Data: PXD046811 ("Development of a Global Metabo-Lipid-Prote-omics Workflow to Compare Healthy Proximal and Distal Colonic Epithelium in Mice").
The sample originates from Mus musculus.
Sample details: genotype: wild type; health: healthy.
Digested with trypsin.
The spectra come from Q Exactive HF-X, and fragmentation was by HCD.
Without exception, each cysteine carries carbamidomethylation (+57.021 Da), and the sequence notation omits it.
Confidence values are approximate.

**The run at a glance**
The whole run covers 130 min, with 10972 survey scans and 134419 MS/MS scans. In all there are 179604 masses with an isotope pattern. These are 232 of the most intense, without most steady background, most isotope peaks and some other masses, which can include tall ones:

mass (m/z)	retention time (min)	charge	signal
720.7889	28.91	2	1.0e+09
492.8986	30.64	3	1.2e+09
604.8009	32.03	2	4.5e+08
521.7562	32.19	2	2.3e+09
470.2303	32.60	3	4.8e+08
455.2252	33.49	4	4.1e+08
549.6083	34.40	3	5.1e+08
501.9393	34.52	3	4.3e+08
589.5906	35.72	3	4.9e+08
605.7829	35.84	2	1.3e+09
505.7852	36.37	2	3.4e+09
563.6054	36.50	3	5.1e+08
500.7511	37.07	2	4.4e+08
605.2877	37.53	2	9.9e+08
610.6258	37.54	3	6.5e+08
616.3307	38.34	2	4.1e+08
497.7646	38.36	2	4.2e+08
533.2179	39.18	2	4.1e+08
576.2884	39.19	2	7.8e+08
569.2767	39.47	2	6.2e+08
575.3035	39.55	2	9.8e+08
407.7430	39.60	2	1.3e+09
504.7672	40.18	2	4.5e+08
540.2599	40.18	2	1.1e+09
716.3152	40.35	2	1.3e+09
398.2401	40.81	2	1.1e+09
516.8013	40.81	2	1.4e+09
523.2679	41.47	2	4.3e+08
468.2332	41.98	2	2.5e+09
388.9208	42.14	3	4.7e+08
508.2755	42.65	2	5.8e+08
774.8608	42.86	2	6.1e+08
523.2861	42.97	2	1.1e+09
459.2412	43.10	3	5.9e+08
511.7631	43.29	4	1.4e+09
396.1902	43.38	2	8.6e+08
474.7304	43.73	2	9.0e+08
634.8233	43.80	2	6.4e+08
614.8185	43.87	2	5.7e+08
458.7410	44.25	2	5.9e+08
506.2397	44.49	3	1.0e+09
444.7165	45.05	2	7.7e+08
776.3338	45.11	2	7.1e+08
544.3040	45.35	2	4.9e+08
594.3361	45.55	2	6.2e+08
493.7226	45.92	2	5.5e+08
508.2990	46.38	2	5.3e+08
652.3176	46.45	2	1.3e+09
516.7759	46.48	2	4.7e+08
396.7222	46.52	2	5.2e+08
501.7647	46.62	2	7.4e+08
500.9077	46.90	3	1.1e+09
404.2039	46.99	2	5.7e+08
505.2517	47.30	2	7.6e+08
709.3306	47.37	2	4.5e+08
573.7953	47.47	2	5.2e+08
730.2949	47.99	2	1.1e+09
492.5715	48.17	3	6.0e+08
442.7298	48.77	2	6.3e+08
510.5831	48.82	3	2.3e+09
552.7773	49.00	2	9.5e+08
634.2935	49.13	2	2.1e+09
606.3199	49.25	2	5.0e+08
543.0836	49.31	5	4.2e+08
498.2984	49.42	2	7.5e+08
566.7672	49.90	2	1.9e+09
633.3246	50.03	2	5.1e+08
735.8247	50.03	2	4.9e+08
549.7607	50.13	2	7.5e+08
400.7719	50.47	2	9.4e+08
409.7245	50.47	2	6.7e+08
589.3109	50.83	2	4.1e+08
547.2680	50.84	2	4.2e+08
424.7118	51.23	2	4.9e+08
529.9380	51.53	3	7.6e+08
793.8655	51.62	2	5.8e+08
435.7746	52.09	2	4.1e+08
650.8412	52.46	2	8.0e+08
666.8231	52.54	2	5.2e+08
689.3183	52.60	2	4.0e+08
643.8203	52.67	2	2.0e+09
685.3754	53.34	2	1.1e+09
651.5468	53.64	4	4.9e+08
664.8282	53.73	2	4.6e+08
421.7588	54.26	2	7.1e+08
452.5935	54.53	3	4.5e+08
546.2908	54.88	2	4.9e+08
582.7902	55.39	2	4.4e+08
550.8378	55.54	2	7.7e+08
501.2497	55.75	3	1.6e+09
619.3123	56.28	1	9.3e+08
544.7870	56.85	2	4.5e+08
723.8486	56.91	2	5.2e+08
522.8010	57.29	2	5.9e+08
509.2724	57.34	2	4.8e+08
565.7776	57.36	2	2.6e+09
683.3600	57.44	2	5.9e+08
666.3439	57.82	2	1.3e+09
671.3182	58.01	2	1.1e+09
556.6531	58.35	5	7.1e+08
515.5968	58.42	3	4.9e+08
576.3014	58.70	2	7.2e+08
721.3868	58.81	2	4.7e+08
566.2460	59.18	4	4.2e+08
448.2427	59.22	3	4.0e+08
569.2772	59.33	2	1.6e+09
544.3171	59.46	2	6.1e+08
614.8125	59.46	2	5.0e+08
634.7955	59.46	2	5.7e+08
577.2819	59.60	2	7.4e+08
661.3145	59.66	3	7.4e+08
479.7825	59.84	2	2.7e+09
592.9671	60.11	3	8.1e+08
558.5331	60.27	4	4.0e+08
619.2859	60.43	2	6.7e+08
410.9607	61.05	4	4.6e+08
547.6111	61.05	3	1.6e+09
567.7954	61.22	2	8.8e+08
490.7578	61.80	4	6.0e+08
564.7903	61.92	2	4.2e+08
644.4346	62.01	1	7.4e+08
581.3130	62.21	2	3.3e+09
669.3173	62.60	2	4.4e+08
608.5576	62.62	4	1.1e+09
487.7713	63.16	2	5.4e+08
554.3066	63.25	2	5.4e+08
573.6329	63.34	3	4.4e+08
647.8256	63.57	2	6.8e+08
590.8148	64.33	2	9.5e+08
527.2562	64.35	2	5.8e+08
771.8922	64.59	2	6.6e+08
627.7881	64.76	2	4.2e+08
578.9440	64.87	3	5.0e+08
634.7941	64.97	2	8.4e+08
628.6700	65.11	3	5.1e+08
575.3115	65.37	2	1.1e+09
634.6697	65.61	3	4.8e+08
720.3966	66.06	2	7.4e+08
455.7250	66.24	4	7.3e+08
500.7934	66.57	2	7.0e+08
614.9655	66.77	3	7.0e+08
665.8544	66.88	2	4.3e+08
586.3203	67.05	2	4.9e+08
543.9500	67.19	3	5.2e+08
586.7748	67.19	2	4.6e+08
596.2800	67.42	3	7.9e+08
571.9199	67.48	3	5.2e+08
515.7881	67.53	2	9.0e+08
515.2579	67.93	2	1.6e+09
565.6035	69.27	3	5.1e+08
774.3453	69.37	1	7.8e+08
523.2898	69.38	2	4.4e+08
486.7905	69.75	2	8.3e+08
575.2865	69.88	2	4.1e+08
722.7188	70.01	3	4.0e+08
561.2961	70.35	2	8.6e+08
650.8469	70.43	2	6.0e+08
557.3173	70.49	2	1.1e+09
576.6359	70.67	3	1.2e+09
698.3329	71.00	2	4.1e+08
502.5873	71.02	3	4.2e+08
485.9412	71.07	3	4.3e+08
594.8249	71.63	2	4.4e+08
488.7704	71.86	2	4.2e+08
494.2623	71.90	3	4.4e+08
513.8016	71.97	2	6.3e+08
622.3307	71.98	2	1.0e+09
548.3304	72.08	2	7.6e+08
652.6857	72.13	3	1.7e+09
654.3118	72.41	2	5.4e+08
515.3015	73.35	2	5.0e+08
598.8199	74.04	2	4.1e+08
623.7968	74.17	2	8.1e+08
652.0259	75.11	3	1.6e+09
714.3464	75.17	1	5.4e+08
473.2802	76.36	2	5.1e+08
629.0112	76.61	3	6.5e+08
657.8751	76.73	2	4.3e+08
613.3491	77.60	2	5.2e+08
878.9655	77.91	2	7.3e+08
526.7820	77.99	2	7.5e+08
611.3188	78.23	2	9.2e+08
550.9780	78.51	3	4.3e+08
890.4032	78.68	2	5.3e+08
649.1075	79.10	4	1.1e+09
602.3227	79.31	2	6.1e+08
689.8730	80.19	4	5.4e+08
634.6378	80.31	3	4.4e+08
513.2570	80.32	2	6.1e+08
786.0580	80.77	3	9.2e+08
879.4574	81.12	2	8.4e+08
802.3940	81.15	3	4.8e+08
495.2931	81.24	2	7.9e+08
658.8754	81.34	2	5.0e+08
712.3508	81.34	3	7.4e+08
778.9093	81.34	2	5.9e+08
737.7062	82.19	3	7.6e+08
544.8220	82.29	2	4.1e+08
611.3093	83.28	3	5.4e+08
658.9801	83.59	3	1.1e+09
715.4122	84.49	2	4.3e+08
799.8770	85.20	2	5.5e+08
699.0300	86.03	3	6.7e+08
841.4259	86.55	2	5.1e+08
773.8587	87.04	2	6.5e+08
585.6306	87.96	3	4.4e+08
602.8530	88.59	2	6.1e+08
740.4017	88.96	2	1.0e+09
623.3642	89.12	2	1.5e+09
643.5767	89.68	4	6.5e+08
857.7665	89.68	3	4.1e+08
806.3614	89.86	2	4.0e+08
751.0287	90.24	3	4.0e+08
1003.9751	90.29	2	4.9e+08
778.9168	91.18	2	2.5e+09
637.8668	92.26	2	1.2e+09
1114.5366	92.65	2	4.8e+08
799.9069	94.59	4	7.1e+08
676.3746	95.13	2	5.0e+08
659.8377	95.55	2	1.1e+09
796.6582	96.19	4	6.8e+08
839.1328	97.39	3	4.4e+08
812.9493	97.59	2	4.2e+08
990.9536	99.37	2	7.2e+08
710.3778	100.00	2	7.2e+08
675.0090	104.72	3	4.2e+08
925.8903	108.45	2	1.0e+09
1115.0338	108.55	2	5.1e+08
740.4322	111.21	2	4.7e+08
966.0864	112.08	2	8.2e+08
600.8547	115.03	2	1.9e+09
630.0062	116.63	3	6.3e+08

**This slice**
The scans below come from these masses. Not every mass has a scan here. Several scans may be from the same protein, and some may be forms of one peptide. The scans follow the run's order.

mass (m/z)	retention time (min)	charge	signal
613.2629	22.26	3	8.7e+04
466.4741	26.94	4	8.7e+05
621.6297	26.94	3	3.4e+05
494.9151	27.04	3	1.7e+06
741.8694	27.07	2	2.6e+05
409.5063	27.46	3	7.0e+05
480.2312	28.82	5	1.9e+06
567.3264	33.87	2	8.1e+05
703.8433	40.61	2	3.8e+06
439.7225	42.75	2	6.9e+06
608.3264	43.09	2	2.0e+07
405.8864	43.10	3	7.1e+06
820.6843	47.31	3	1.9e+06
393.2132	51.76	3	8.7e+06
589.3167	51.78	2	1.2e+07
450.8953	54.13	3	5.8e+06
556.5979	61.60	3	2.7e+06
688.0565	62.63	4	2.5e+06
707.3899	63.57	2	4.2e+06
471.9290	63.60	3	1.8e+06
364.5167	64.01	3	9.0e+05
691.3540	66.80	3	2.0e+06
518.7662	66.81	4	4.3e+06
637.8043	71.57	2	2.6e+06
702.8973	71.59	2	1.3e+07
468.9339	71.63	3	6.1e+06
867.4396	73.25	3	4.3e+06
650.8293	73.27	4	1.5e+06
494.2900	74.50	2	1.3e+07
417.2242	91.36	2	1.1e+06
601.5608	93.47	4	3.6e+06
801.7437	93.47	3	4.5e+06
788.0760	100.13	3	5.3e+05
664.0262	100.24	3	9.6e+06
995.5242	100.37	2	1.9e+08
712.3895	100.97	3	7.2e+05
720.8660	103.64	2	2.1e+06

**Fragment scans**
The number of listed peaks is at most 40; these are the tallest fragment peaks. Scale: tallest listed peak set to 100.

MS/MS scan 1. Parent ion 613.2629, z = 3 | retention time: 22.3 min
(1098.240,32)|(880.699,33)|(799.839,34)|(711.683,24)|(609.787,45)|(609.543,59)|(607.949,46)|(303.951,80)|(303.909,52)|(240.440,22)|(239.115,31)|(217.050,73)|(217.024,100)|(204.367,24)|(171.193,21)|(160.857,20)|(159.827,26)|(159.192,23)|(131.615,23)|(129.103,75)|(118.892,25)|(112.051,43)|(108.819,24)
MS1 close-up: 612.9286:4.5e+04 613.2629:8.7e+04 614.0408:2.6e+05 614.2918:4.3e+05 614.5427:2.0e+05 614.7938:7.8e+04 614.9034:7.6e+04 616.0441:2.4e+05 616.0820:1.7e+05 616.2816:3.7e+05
Ion assignments:
- 129.103: y1-H2O
- 239.115: b2
- 799.839: y13++
Sequence: THTGERPYECNQCGK as its M+1 isotope, probability 60%

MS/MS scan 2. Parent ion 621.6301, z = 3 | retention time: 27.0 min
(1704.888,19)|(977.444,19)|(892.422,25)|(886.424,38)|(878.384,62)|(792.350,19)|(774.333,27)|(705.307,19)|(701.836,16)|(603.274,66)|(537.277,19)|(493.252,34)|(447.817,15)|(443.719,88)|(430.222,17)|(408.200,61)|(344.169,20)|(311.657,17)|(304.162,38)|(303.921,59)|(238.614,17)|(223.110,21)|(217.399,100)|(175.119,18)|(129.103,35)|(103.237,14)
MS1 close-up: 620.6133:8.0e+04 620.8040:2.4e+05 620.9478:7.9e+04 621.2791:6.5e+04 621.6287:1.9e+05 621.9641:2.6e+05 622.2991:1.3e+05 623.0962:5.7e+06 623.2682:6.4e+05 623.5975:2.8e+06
Ion assignments:
- 175.119: y1
- 304.162: y2
- 344.169: b7++
- 408.200: b9++
- 443.719: b10++
- 493.252: b11++
- 603.274: y5
- 774.333: y7-NH3
- 878.384: y8
- 886.424: b10
- 977.444: y9
Sequence: GHQGHVAAGAVSSTPSN(deam)ER, probability 90%

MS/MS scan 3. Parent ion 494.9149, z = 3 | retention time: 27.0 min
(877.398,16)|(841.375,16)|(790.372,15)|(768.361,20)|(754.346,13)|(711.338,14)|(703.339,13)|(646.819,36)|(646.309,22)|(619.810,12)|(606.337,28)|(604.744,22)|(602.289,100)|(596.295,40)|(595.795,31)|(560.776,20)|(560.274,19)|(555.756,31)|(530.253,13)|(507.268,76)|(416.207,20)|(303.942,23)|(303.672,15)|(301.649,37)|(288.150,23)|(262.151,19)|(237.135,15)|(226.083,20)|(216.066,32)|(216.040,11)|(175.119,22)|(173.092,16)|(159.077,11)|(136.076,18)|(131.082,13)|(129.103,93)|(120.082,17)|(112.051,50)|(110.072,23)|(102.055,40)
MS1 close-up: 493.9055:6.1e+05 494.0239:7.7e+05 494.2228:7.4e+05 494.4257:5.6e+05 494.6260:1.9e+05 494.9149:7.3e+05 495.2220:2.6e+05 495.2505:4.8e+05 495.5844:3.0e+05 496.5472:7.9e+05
Ion assignments:
- 102.055: Imm-E
- 110.072: Imm-H
- 175.119: y1
- 237.135: b2
- 301.649: y5++
- 303.672: b7++
- 416.207: y13+++
- 507.268: b6
- 602.289: y5
- 606.337: b7
- 703.339: y6
- 790.372: y7
- 877.398: y8
Sequence: HVAAGAVSSTPSNER, probability 99%

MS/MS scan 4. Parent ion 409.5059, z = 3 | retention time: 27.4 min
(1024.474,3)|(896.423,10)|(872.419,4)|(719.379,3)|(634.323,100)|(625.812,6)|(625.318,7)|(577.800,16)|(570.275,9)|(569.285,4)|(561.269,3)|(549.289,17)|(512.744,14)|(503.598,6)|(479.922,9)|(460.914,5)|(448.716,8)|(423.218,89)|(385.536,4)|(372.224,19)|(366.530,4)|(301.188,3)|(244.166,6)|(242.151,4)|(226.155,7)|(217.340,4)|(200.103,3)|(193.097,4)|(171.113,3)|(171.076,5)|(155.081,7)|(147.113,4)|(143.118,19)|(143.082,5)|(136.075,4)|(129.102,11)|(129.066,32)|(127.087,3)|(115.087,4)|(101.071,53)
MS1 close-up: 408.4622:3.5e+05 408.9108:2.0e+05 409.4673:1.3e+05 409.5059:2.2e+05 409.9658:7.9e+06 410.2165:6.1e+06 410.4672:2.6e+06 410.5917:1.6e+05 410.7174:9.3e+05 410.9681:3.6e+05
Ion assignments:
- 136.075: Imm-Y
- 193.097: a2
Sequence: GYSHSCCLSR, probability 60%

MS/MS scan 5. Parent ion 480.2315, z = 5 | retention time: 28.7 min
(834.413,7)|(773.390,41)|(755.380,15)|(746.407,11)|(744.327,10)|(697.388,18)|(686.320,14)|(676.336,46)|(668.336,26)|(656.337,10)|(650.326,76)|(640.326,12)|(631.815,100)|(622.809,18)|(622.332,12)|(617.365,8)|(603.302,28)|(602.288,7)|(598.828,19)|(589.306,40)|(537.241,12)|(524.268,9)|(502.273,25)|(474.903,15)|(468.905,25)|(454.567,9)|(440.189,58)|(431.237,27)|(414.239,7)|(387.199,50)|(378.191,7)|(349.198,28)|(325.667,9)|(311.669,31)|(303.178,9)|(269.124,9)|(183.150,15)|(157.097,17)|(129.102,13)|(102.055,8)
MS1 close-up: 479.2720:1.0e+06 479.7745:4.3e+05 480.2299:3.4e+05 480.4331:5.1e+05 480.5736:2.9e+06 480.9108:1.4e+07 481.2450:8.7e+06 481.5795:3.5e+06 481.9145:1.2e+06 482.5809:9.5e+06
Ion assignments:
- 102.055: a1
- 602.288: y5
- 686.320: y6-NH3
- 834.413: y17++
Sequence: ESYRGHQGHVAAGAVSSTPSNER, probability 60%

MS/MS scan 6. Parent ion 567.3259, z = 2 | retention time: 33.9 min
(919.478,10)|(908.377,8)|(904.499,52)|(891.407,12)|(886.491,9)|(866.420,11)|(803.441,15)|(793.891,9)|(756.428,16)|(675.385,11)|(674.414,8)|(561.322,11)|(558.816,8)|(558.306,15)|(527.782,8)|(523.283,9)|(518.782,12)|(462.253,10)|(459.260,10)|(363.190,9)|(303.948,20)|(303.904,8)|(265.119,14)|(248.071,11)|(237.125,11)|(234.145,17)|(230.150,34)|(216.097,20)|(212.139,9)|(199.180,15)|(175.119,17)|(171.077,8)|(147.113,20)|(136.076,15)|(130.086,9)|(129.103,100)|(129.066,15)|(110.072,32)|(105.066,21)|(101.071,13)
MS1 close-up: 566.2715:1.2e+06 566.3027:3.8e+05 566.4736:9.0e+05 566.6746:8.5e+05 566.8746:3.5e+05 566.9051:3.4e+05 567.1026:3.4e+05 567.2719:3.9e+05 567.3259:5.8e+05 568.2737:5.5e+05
Ion assignments:
- 129.103: y1-H2O
- 130.086: y1-NH3
- 147.113: y1
- 212.139: b2-H2O
- 230.150: b2
- 234.145: y2
- 363.190: y3
- 462.253: y4
- 558.816: precursor-NH3++
- 561.322: y5
- 674.414: y6
- 803.441: y7
- 886.491: y8-H2O
- 904.499: y8
Sequence: TKTEIVVESK, probability 99%

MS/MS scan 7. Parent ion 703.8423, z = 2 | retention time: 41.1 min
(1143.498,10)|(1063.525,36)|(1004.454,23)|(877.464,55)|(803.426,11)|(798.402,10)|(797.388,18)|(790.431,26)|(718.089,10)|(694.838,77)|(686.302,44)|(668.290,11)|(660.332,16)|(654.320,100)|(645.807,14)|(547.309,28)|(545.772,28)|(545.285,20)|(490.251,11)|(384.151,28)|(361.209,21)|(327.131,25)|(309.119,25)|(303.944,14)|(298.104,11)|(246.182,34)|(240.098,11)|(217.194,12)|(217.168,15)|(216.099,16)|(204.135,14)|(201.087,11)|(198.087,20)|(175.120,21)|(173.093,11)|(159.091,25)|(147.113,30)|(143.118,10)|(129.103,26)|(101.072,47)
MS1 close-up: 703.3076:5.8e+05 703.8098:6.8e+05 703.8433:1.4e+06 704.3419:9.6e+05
Ion assignments:
- 101.072: a1
- 129.103: y1-H2O
- 147.113: y1
- 198.087: b2-H2O
- 216.099: b2
- 246.182: y2
- 327.131: b3-NH3
- 361.209: y3
- 384.151: b4-NH3
- 547.309: y5
- 694.838: precursor-H2O++
- 790.431: y8
- 877.464: y9
- 1063.525: y11
- 1143.498: b12-H2O
Sequence: QSQGESGSVSVDVK, probability 99%

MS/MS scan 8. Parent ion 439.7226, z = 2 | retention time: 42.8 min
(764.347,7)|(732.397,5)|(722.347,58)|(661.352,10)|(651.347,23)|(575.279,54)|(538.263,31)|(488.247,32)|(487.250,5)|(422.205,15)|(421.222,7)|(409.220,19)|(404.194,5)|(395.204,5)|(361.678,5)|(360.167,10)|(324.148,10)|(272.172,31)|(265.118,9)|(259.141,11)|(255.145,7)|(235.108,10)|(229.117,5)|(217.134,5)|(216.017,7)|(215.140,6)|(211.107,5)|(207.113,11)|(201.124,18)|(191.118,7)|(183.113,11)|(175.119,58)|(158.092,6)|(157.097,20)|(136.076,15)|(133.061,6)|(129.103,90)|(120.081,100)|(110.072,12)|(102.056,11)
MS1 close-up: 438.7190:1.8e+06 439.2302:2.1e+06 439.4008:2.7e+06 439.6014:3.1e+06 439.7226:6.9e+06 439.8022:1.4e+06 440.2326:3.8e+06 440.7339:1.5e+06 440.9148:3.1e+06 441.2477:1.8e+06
Ion assignments:
- 102.056: Imm-E
- 120.081: Imm-F
- 129.103: a2
- 157.097: b2
- 158.092: y1-NH3
- 175.119: y1
- 207.113: int. FS-CO
- 235.108: int. FS
- 255.145: y2-NH3
- 272.172: y2
- 361.678: y6++
- 488.247: y4
- 575.279: y5
- 722.347: y6
Sequence: GVFSSEPR, probability 99%

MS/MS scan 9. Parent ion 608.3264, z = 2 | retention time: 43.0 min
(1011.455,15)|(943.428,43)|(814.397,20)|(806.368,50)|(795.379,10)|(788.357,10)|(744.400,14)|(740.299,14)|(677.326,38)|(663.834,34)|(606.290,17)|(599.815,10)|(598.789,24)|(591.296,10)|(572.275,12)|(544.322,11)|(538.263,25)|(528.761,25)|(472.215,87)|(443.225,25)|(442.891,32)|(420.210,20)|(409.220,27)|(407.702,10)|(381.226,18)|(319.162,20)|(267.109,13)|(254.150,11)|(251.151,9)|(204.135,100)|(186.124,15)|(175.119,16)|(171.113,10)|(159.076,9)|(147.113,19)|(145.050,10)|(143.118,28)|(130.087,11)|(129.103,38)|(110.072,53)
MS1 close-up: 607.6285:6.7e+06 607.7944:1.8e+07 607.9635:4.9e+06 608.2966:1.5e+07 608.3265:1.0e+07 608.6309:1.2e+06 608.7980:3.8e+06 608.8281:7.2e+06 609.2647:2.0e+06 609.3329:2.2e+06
Ion assignments:
- 175.119: y1
- 544.322: y5
- 599.815: precursor-NH3++
- 744.400: y7
Sequence: SRLDAELGAQR, probability 90%

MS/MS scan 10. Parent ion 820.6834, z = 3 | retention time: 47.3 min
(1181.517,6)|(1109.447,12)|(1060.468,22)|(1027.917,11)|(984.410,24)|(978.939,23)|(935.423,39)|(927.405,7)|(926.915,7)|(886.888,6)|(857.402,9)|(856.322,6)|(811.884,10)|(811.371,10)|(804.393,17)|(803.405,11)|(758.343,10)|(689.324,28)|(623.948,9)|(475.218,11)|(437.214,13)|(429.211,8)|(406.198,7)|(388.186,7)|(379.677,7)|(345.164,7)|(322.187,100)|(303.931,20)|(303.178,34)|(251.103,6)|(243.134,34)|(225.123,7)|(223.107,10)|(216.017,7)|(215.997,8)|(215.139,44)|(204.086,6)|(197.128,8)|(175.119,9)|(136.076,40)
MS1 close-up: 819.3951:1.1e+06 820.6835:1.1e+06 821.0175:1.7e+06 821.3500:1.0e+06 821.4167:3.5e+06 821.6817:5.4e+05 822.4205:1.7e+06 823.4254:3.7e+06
Ion assignments:
- 136.076: Imm-Y
- 175.119: y1
- 215.139: a2
- 223.107: int. YS-CO
- 225.123: b2-H2O
- 243.134: b2
- 251.103: int. YS
- 303.178: y2
- 345.164: y6++
- 379.677: y7-H3PO4++
- 388.186: b3-H2O
- 406.198: b3
- 429.211: y8-H3PO4++
- 475.218: b4-H2O
- 689.324: y6
- 758.343: y7-H3PO4
- 856.322: y7
- 886.888: y17-H3PO4++
- 935.423: y18-H3PO4++
- 978.939: y19-H3PO4++
- 984.410: y18++
- 1027.917: y19++
- 1060.468: y20-H3PO4++
- 1109.447: y20++
Sequence: ELYSPSGERDDAGQVS(ph)PSSDQR, probability 90%

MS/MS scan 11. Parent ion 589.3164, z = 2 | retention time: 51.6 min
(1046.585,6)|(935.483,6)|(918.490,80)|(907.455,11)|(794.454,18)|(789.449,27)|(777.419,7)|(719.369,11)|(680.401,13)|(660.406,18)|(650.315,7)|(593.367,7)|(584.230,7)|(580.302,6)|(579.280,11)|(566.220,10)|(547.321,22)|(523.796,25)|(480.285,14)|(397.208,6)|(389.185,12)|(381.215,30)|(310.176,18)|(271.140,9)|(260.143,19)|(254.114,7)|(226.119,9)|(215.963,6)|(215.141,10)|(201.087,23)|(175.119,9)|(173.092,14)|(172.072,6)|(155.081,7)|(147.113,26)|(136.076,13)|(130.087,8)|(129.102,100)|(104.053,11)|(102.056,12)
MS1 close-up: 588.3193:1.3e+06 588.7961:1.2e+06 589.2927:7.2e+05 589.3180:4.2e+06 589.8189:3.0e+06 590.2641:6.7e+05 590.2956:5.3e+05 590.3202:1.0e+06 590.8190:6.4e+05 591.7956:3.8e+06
Ion assignments:
- 102.056: Imm-E
- 104.053: Imm-M
- 175.119: y1
- 260.143: b2
- 389.185: b3
- 523.796: y9++
- 547.321: y5
- 660.406: y6
- 789.449: y7
- 918.490: y8
- 1046.585: y9
Sequence: MKEELSALTR, probability 99%

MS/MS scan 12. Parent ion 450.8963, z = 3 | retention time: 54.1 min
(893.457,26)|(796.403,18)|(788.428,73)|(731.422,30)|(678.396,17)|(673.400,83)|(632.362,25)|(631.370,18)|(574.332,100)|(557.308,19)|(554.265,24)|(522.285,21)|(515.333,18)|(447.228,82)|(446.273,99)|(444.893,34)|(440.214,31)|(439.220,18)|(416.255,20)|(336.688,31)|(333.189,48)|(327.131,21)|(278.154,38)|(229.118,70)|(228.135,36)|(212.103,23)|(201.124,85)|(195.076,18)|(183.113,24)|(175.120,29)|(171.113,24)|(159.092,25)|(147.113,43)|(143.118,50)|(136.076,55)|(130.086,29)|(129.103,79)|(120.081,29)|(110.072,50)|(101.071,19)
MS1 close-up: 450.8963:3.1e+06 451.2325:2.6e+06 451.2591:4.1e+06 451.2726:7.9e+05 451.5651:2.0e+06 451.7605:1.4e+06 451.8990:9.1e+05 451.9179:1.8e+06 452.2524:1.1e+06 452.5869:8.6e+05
Ion assignments:
- 101.071: a1
- 120.081: Imm-F
- 129.103: y1-H2O
- 130.086: y1-NH3
- 147.113: y1
- 212.103: b2-H2O
- 278.154: y2
- 327.131: b3-H2O
- 440.214: b4-H2O
- 444.893: precursor-H2O+++
- 447.228: y7++
- 554.265: y4
- 796.403: y6
- 893.457: y7
Sequence: QTDIPNKFEMK, probability 99%

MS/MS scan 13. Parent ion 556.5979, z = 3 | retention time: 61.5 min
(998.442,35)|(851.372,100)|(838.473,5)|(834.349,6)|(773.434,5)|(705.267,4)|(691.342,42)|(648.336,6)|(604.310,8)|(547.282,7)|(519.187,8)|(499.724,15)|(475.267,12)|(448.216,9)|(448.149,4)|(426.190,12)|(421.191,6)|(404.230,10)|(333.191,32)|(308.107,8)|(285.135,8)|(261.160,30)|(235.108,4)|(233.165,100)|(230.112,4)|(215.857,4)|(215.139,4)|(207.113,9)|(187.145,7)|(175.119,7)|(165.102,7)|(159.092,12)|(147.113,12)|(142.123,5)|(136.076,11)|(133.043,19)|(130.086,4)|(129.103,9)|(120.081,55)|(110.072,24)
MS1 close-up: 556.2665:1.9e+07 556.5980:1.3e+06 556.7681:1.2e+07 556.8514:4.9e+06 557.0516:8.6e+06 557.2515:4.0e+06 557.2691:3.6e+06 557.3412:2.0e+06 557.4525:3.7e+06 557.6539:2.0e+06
Ion assignments:
- 133.043: Imm-C(cam)
- 136.076: Imm-Y
- 175.119: y1
- 207.113: a2
- 235.108: b2
- 773.434: y6
Sequence: AYLEEECPEMLKR, probability 90%
Probable co-eluting peptide: IFCSEAAWK, 2+, precursor 556.27. Ions: y1 147.113, b2 261.160, y2 333.191, y3 404.230, b3 421.191, y4 475.267, y5 604.310, y6 691.342, y7 851.372, y8 998.442

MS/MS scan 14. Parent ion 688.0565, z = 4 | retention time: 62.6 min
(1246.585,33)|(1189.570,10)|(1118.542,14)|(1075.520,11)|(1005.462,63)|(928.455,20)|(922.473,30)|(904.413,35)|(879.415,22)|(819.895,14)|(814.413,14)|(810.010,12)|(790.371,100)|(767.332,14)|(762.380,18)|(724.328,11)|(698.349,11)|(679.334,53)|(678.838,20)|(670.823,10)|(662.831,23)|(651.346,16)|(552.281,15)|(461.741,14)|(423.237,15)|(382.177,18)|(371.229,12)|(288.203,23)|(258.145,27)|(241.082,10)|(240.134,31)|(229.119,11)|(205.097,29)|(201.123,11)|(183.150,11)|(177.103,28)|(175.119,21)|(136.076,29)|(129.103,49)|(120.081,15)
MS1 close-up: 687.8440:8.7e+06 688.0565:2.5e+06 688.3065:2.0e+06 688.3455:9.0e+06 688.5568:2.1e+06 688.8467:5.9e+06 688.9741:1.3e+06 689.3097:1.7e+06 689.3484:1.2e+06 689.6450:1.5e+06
Ion assignments:
- 120.081: Imm-F
- 129.103: y1-H2O
- 177.103: a2
- 205.097: b2
- 879.415: y15++
Sequence: GFVEEEDGEGETHMAFSMRPHQTK, probability 60%
Probable co-eluting peptide: KGNFNYVEFTR, 2+, precursor 687.84. Ions: y1 175.119, y3 423.237, y4 552.281, y5 651.346, y6 814.413, y7 928.455, y8 1075.520, y9 1189.570, y10 1246.585

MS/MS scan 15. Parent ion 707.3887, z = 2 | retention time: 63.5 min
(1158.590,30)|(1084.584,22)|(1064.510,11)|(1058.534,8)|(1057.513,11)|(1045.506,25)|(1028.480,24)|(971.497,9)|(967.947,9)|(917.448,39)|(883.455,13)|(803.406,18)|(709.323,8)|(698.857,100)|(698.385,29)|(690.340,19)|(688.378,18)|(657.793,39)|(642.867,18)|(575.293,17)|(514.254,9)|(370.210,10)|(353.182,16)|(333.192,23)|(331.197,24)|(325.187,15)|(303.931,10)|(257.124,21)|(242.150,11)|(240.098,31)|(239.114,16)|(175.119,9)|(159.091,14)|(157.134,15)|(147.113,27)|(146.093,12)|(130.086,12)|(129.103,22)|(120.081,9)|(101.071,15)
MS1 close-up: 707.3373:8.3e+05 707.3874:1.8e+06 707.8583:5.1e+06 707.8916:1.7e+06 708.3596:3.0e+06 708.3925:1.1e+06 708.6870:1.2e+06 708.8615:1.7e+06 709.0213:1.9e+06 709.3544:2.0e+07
Ion assignments:
- 175.119: y1
- 514.254: b4
- 642.867: y11++
- 698.385: precursor-H2O++
Sequence: EREVPISLEVSR, probability 90%
Probable co-eluting peptide: QQIQNDLNQWK, 2+, precursor 707.86. Ions: y1 147.113, b2 257.124, y2 333.192, b3 370.210, y4 575.293, y5 688.378, y6 803.406, y7 917.448, y8 1045.506, y9 1158.590

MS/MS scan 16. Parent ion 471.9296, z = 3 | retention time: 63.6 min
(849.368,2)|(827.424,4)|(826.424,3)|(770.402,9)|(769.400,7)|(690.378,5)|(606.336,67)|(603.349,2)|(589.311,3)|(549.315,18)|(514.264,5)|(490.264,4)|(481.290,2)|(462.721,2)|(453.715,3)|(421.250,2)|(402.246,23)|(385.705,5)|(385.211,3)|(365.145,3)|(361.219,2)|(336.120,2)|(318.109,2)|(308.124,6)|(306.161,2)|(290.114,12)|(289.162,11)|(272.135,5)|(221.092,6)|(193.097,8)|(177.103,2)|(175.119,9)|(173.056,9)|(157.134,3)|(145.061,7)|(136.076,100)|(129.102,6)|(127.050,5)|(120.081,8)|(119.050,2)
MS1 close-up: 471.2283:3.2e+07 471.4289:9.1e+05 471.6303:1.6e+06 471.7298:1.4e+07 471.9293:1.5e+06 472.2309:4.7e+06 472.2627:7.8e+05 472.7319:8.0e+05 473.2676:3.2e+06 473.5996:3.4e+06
Ion assignments:
- 175.119: y1
- 306.161: b5++
- 361.219: y3
- 490.264: y4
- 514.264: b4
- 603.349: y5
- 690.378: y6
Sequence: EREVPISLEVSR, probability 90%

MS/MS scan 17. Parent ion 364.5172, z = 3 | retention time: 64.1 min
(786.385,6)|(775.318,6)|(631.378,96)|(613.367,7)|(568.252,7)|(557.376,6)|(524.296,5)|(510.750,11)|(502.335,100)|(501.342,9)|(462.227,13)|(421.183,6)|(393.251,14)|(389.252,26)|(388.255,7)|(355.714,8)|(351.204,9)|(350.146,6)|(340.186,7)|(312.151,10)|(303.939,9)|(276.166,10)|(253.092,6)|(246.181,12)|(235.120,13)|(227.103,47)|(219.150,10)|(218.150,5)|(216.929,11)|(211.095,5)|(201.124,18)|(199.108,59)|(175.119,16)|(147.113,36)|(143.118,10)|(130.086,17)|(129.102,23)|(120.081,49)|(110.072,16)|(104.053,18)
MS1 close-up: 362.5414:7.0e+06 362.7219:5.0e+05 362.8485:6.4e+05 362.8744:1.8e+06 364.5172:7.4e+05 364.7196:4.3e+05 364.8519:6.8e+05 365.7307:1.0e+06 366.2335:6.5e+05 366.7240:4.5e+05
Ion assignments:
- 104.053: Imm-M
- 110.072: Imm-H
- 120.081: Imm-F
- 129.102: y1-H2O
- 130.086: y1-NH3
- 147.113: y1
- 211.095: b4++
- 246.181: y2
- 350.146: b6++
- 393.251: y3
- 421.183: b4
- 462.227: y7++
- 510.750: y8++
- 524.296: y4
- 568.252: b5
- 775.318: int. PHDFMF
- 786.385: y6
Sequence: APHDFMFVK, probability 99%

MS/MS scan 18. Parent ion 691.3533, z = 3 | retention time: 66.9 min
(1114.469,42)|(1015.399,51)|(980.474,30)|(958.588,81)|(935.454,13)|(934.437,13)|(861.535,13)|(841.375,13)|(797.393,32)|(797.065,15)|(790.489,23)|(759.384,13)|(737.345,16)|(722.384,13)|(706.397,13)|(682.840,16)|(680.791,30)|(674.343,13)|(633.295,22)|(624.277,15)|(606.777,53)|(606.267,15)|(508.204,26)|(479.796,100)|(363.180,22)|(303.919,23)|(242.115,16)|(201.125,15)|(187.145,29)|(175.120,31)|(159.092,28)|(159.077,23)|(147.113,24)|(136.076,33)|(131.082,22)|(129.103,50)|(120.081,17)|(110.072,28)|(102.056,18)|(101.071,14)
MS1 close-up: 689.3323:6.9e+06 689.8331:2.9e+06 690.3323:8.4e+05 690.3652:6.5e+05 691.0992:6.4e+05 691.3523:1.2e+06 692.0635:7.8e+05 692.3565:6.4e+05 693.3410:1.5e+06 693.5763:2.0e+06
Ion assignments:
- 102.056: Imm-E
- 120.081: Imm-F
- 175.120: y1
- 479.796: y9++
- 508.204: b9++
- 606.267: b11++
- 790.489: y7
- 861.535: y8
- 958.588: y9
- 1015.399: b9
- 1114.469: b10
Sequence: SPDREDGEEVPAGGILFKR, probability 90%

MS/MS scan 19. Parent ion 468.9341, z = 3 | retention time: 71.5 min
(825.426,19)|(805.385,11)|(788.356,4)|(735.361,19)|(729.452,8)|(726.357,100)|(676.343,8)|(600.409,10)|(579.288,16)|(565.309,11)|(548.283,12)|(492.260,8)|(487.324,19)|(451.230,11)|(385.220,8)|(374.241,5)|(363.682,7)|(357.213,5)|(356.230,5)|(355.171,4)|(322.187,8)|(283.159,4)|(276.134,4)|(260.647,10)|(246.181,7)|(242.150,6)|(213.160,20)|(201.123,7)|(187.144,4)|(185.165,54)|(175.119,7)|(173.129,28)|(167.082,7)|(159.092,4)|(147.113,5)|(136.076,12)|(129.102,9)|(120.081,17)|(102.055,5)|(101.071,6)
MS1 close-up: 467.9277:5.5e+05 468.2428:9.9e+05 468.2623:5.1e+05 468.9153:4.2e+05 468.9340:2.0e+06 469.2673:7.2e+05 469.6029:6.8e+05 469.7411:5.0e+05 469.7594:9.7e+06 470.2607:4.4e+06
Ion assignments:
- 101.071: Imm-Q
- 102.055: Imm-E
- 129.102: y1-H2O
- 136.076: Imm-Y
- 147.113: y1
- 246.181: y2
- 356.230: y3-H2O
- 357.213: y3-NH3
- 374.241: y3
- 385.220: b3
- 487.324: y4
- 548.283: b4
- 600.409: y5
- 676.343: b5
- 729.452: y6
- 788.356: b6-NH3
- 805.385: b6
Sequence: LRDYQELLQVK, probability 99%
Probable co-eluting peptide: IVFQEFR, 2+, precursor 469.76. Ions: y1 175.119, b2 213.160, y2 322.187, y3 451.230, y4 579.288, y5 726.357, y6 825.426

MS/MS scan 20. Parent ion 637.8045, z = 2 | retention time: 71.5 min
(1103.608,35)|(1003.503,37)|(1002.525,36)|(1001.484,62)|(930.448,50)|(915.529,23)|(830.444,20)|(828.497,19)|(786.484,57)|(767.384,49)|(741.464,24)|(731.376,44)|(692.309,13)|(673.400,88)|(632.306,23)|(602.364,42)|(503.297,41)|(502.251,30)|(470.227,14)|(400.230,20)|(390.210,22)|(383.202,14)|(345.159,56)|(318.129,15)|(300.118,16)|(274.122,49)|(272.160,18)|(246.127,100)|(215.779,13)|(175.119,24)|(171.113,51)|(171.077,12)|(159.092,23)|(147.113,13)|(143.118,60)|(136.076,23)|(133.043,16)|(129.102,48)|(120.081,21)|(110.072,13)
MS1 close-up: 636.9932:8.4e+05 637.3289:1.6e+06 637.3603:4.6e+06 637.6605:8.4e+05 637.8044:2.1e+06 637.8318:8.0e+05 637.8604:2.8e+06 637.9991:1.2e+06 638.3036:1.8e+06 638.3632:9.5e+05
Ion assignments:
- 120.081: Imm-F
- 133.043: a1
- 136.076: Imm-Y
- 175.119: y1
- 246.127: a2
- 274.122: b2
- 345.159: b3
- 383.202: y3-NH3
- 400.230: y3
- 767.384: y6
- 930.448: y7
- 1001.484: y8
Sequence: CLAYGFYPQR, probability 99%
Probable co-eluting peptide: AVTSEIAVLQSR, 2+, precursor 637.36. Ions: b2 171.113, b3 272.160, y3 390.210, y4 503.297, y5 602.364, y6 673.400, y7 786.484, y8 915.529, y10 1103.608

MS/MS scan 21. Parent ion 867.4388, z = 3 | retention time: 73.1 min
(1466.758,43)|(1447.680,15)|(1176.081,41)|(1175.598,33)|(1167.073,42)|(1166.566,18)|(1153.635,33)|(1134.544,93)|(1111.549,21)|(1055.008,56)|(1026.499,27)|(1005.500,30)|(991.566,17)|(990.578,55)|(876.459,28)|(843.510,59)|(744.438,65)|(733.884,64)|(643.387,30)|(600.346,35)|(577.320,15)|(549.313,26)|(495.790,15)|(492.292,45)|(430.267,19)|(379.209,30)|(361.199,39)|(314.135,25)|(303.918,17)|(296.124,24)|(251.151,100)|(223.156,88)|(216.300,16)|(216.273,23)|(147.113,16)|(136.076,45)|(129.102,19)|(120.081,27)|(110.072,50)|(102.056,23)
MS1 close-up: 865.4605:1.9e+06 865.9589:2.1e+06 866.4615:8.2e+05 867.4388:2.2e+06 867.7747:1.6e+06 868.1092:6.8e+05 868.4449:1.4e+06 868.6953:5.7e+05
Ion assignments:
- 102.056: Imm-E
- 110.072: Imm-H
- 120.081: Imm-F
- 129.102: y1-H2O
- 136.076: Imm-Y
- 147.113: y1
- 223.156: a2
- 251.151: b2
- 296.124: int. EPS-H2O
- 314.135: int. EPS
- 361.199: b3-H2O
- 379.209: b3
- 430.267: y4
- 492.292: b4
- 495.790: y9++
- 549.313: b5
- 577.320: y10++
- 643.387: y6
- 733.884: y13++
- 744.438: y7
- 843.510: y8
- 876.459: b8
- 990.578: y9
- 1005.500: b9
- 1026.499: y18++
- 1055.008: y19++
- 1111.549: y20++
- 1134.544: b10
- 1153.635: y10
- 1166.566: y21-H2O++
- 1167.073: y21-NH3++
- 1175.598: y21++
- 1447.680: b13
- 1466.758: y13
Sequence: HIQIGPTEEEPSEYFVTGRPVSK, probability 99%

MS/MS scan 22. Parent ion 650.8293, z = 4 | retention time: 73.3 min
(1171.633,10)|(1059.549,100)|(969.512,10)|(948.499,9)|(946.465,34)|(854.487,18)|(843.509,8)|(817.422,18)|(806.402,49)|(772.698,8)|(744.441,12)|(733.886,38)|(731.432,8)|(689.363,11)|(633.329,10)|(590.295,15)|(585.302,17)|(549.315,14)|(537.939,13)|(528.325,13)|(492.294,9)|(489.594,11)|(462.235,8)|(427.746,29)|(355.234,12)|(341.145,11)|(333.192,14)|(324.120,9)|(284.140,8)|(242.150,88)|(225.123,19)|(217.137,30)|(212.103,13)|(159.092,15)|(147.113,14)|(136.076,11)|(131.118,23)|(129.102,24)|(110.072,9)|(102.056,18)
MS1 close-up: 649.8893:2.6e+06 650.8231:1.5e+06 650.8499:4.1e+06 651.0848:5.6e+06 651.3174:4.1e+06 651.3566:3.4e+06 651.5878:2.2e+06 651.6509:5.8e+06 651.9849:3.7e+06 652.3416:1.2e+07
The same neutral mass as scan 21, in a different charge state and at about the same time. Recurring here: scan 21's b4, b5, y1, y7, y8 and y13++.
Ion assignments:
- 102.056: Imm-E
- 110.072: Imm-H
- 129.102: y1-H2O
- 136.076: Imm-Y
- 147.113: y1
- 489.594: y13+++
- 492.294: b4
- 549.315: b5
- 633.329: y11-NH3++
- 733.886: y13++
- 744.441: y7
- 843.509: y8
Sequence: HIQIGPTEEEPSEYFVTGRPVSK, probability 90%

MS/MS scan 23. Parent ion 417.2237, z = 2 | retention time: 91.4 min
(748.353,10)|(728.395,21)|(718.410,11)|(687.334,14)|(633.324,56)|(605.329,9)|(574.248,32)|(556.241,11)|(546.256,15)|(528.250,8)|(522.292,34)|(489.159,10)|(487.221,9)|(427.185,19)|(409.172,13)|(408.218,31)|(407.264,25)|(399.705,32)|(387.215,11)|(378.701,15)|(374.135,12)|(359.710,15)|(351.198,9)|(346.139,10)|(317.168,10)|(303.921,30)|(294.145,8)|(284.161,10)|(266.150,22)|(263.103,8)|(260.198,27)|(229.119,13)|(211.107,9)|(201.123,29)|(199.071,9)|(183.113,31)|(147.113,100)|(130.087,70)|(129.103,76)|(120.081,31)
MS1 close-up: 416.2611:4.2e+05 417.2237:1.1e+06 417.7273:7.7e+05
Ion assignments:
- 120.081: Imm-F
- 129.103: y1-H2O
- 130.087: y1-NH3
- 147.113: y1
- 183.113: a2
- 201.123: int. VE-CO
- 211.107: b2
- 229.119: int. VE
- 260.198: y2
- 407.264: y3
- 408.218: precursor-H2O++
- 409.172: b4-H2O
- 427.185: b4
- 546.256: a5
- 556.241: b5-H2O
- 574.248: b5
- 605.329: y5-H2O
- 687.334: b6
Sequence: (pyro)-QVESFLK, probability 95%

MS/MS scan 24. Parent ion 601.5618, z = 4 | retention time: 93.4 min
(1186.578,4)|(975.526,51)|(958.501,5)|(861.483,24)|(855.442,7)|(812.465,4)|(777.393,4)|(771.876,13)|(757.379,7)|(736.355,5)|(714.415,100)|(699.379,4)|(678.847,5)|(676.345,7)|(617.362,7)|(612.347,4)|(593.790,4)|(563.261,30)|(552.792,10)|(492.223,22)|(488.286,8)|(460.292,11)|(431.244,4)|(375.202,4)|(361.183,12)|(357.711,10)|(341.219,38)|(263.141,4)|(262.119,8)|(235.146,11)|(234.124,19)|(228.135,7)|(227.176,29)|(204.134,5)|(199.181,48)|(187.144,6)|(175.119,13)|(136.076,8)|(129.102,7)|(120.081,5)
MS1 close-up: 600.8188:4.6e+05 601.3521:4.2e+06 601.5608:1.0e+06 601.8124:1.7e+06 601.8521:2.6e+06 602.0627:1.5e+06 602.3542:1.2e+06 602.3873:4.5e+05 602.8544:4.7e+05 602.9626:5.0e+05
Ion assignments:
- 175.119: y1
- 361.183: y3
- 492.223: y4
- 563.261: y5
- 612.347: b5
- 676.345: y6
- 699.379: b6
- 757.379: b13++
- 777.393: y7
- 812.465: b7
- 855.442: b15-H2O++
Sequence: QRVIDSLEDEKEALTLAMADR, probability 99%
Probable co-eluting peptide: LLNFPTIVER, 2+, precursor 601.35. Ions: b2 227.176, b3 341.219, b4 488.286, y5 617.362, y6 714.415, y7 861.483, y8 975.526

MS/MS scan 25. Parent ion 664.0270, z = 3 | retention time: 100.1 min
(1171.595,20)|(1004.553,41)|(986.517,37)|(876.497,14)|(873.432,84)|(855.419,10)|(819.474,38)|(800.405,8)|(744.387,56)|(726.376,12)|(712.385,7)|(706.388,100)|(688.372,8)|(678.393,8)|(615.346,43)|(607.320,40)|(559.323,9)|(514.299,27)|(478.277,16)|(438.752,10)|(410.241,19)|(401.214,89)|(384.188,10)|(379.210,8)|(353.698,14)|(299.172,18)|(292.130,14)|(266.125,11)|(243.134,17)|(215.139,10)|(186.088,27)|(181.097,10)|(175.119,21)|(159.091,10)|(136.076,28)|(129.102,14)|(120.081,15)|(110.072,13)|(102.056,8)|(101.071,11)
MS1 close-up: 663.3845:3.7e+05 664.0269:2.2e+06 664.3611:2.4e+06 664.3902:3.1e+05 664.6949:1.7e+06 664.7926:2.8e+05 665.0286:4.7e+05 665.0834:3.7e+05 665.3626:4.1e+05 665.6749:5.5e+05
Ion assignments:
- 101.071: Imm-Q
- 102.056: Imm-E
- 110.072: Imm-H
- 175.119: y1
- 186.088: int. GQ
- 215.139: int. TL
- 243.134: int. LE
- 266.125: b2
- 299.172: y5-H2O++
- 353.698: b6++
- 379.210: b3
- 384.188: y3-NH3
- 401.214: y3
- 410.241: b7++
- 438.752: b8++
- 478.277: b4
- 514.299: y4
- 559.323: b10++
- 607.320: b5
- 615.346: y5
- 678.393: a6
- 688.372: b12++
- 706.388: b6
- 726.376: y6-H2O
- 744.387: y6
- 819.474: b7
- 855.419: y7-H2O
- 873.432: y7
- 876.497: b8
- 986.517: y8
- 1004.553: b9
- 1171.595: y10
Sequence: HQLVEVIGQLEETLPER, probability 99%

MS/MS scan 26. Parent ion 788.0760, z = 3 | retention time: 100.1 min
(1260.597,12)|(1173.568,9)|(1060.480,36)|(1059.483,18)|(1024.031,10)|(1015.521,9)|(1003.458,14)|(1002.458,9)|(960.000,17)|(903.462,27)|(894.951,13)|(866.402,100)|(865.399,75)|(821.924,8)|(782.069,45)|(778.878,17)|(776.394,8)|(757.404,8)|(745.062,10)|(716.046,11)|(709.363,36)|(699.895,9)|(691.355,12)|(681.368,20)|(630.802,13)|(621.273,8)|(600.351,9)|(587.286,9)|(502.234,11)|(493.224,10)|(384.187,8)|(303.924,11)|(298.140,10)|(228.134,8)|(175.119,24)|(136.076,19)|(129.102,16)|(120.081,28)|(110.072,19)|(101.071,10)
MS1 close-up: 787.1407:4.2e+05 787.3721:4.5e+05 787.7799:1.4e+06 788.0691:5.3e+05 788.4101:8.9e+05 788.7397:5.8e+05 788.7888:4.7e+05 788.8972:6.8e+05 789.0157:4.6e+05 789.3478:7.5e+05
Ion assignments:
- 101.071: Imm-Q
- 136.076: Imm-Y
- 175.119: y1
- 298.140: b3-H2O
- 699.895: y11++
- 716.046: y17+++
- 745.062: y18+++
- 757.404: y12++
- 782.069: precursor-H2O+++
- 821.924: y13++
- 894.951: y14-NH3++
- 903.462: y14++
- 960.000: y15++
- 1015.521: y16-NH3++
- 1024.031: y16++
Sequence: ESVQLYEDEVRELEQALRR, probability 90%

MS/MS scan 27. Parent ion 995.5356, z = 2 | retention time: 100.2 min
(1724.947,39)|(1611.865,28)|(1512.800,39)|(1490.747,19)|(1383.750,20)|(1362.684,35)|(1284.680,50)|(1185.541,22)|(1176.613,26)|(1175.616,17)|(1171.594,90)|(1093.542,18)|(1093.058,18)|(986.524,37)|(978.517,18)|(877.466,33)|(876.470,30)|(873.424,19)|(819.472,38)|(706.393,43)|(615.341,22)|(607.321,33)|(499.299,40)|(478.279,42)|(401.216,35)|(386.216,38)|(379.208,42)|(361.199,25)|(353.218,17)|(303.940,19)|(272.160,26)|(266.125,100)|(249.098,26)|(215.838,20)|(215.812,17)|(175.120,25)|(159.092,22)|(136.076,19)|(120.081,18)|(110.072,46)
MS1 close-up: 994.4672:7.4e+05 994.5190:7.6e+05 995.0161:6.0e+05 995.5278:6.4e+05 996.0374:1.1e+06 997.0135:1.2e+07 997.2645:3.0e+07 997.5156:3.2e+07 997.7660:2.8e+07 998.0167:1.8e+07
Same neutral mass as scan 25, at another charge and at about the same time. Recurring here: scan 25's b6, b7, y1, y3, y5, y7, y8 and y10.
Ion assignments:
- 110.072: Imm-H
- 175.120: y1
- 249.098: b2-NH3
- 266.125: b2
- 361.199: b3-H2O
- 379.208: b3
- 401.216: y3
- 478.279: b4
- 607.321: b5
- 615.341: y5
- 706.393: b6
- 819.472: b7
- 873.424: y7
- 986.524: y8
- 1171.594: y10
- 1284.680: y11
- 1383.750: y12
- 1512.800: y13
- 1611.865: y14
- 1724.947: y15
Sequence: HQLVEVIGQLEETLPER, probability 99%

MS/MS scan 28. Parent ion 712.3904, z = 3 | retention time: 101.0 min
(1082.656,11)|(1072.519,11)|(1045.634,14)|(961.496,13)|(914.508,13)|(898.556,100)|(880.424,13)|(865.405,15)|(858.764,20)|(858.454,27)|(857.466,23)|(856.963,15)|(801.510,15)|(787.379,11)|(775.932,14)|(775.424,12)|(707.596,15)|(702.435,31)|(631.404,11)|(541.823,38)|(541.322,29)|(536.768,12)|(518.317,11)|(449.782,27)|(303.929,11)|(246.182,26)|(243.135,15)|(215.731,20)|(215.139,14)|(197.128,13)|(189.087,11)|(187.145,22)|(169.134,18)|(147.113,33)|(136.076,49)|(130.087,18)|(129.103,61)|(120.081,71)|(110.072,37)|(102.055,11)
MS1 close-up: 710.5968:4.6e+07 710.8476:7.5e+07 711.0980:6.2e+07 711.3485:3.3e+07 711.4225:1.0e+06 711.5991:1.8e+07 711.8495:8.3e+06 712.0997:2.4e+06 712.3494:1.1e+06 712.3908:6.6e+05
Ion assignments:
- 102.055: Imm-E
- 120.081: Imm-F
- 189.087: b2
- 449.782: y8++
- 518.317: y4
- 536.768: b11-H2O++
- 631.404: y5
- 702.435: y6
- 787.379: b8-NH3
- 801.510: y7
- 898.556: y8
- 914.508: y17-H2O++
- 1045.634: y9
- 1072.519: b11-H2O
Sequence: TSTGKETVNATFPVAIVMLR, probability 90%

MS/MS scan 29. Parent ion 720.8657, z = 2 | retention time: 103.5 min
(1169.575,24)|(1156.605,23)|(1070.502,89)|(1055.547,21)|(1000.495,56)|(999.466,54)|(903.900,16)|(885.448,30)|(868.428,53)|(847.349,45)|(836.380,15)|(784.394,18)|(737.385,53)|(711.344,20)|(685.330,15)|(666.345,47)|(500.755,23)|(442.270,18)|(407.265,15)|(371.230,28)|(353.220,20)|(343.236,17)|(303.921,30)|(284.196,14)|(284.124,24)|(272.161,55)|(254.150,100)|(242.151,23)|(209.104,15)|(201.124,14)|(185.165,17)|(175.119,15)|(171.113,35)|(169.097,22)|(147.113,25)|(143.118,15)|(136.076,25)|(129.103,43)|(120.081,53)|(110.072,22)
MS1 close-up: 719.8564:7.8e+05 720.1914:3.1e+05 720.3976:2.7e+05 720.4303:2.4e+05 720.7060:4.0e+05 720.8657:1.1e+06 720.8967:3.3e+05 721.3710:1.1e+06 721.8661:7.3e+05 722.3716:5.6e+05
Ion assignments:
- 120.081: Imm-F
- 129.103: y1-H2O
- 147.113: y1
- 201.124: int. SL
- 254.150: b3-H2O
- 272.161: b3
- 343.236: a4
- 353.220: b4-H2O
- 371.230: b4
- 407.265: y3
- 442.270: b5
- 666.345: y6
- 737.385: y7
- 868.428: y8
- 999.466: y9
- 1070.502: y10
- 1169.575: y11
Sequence: ASLVAMMAGSDFIK, probability 99%
Probable co-eluting peptide: VALTGLTVAEYFR, 2+, precursor 720.40. Ions: b2 171.113, y1 175.119, b3 284.196, y5 685.330, y7 885.448, y10 1156.605

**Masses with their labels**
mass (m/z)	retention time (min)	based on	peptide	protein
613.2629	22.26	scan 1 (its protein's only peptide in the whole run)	THTGERPYECNQCGK as its M+1 isotope (uncertain)	Zfp960, if the peptide is right (rests on one peptide)
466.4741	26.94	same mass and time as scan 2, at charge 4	GHQGHVAAGAVSSTPSN(deam)ER	Synm
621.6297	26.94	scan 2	GHQGHVAAGAVSSTPSN(deam)ER	Synm
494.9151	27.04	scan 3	HVAAGAVSSTPSNER	Synm
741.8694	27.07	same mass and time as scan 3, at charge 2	HVAAGAVSSTPSNER	Synm
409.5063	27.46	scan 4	GYSHSCCLSR (uncertain)	Dpp8, if the peptide is right
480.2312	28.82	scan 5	ESYRGHQGHVAAGAVSSTPSNER (uncertain)	Synm, if the peptide is right
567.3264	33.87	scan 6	TKTEIVVESK	Synm
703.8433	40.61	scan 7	QSQGESGSVSVDVK	Synm
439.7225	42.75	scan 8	GVFSSEPR	Synm
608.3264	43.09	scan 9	SRLDAELGAQR	Synm
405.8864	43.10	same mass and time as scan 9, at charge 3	SRLDAELGAQR	Synm
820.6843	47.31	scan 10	ELYSPSGERDDAGQVS(ph)PSSDQR	Synm
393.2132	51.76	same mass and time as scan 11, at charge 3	MKEELSALTR	Synm
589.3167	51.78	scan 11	MKEELSALTR	Synm
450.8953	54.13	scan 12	QTDIPNKFEMK	Nedd4
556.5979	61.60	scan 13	AYLEEECPEMLKR	Azgp1
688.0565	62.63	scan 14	GFVEEEDGEGETHMAFSMRPHQTK (uncertain)	Synm, if the peptide is right
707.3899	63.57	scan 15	EREVPISLEVSR	Synm
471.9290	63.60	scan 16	EREVPISLEVSR	Synm
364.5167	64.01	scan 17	APHDFMFVK	Dpp8
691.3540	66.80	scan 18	SPDREDGEEVPAGGILFKR	Synm
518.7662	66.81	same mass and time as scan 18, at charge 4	SPDREDGEEVPAGGILFKR	Synm
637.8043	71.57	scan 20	CLAYGFYPQR	Azgp1
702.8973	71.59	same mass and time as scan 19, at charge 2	LRDYQELLQVK	Synm
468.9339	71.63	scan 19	LRDYQELLQVK	Synm
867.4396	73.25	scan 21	HIQIGPTEEEPSEYFVTGRPVSK	Synm
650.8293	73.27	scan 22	HIQIGPTEEEPSEYFVTGRPVSK	Synm
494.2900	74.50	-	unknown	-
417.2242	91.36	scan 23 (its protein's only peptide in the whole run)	(pyro)-QVESFLK	Kif22 (rests on one peptide)
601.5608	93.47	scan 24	QRVIDSLEDEKEALTLAMADR	Synm
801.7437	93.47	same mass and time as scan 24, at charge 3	QRVIDSLEDEKEALTLAMADR	Synm
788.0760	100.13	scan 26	ESVQLYEDEVRELEQALRR	Synm
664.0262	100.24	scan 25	HQLVEVIGQLEETLPER	Synm
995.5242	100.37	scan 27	HQLVEVIGQLEETLPER	Synm
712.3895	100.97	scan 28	TSTGKETVNATFPVAIVMLR	Dera
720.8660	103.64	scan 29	ASLVAMMAGSDFIK	Dera

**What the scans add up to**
- Scans 2, 3, 6, 7, 8, 9, 10, 11, 15, 16, 18, 19, 21, 22, 24, 25, 26 and 27: 15 peptides of Synemin (Synm, Q70IV5). These scans cover residues 107-117, 197-215, 270-301, 475-493, 575-586, 684-693, 939-987, 1049-1067, 1072-1093 and 1393-1415 of its 1561 residues. Scans 5 and 14 may belong here too.
- Scans 13 and 20: 2 peptides of Zinc-alpha-2-glycoprotein (Azgp1, Q64726). These scans cover residues 175-187 and 220-229 of its 307 residues.
- Scans 28 and 29: 2 peptides of Deoxyribose-phosphate aldolase (Dera, Q91YP3). These scans cover residues 205-238 of its 318 residues.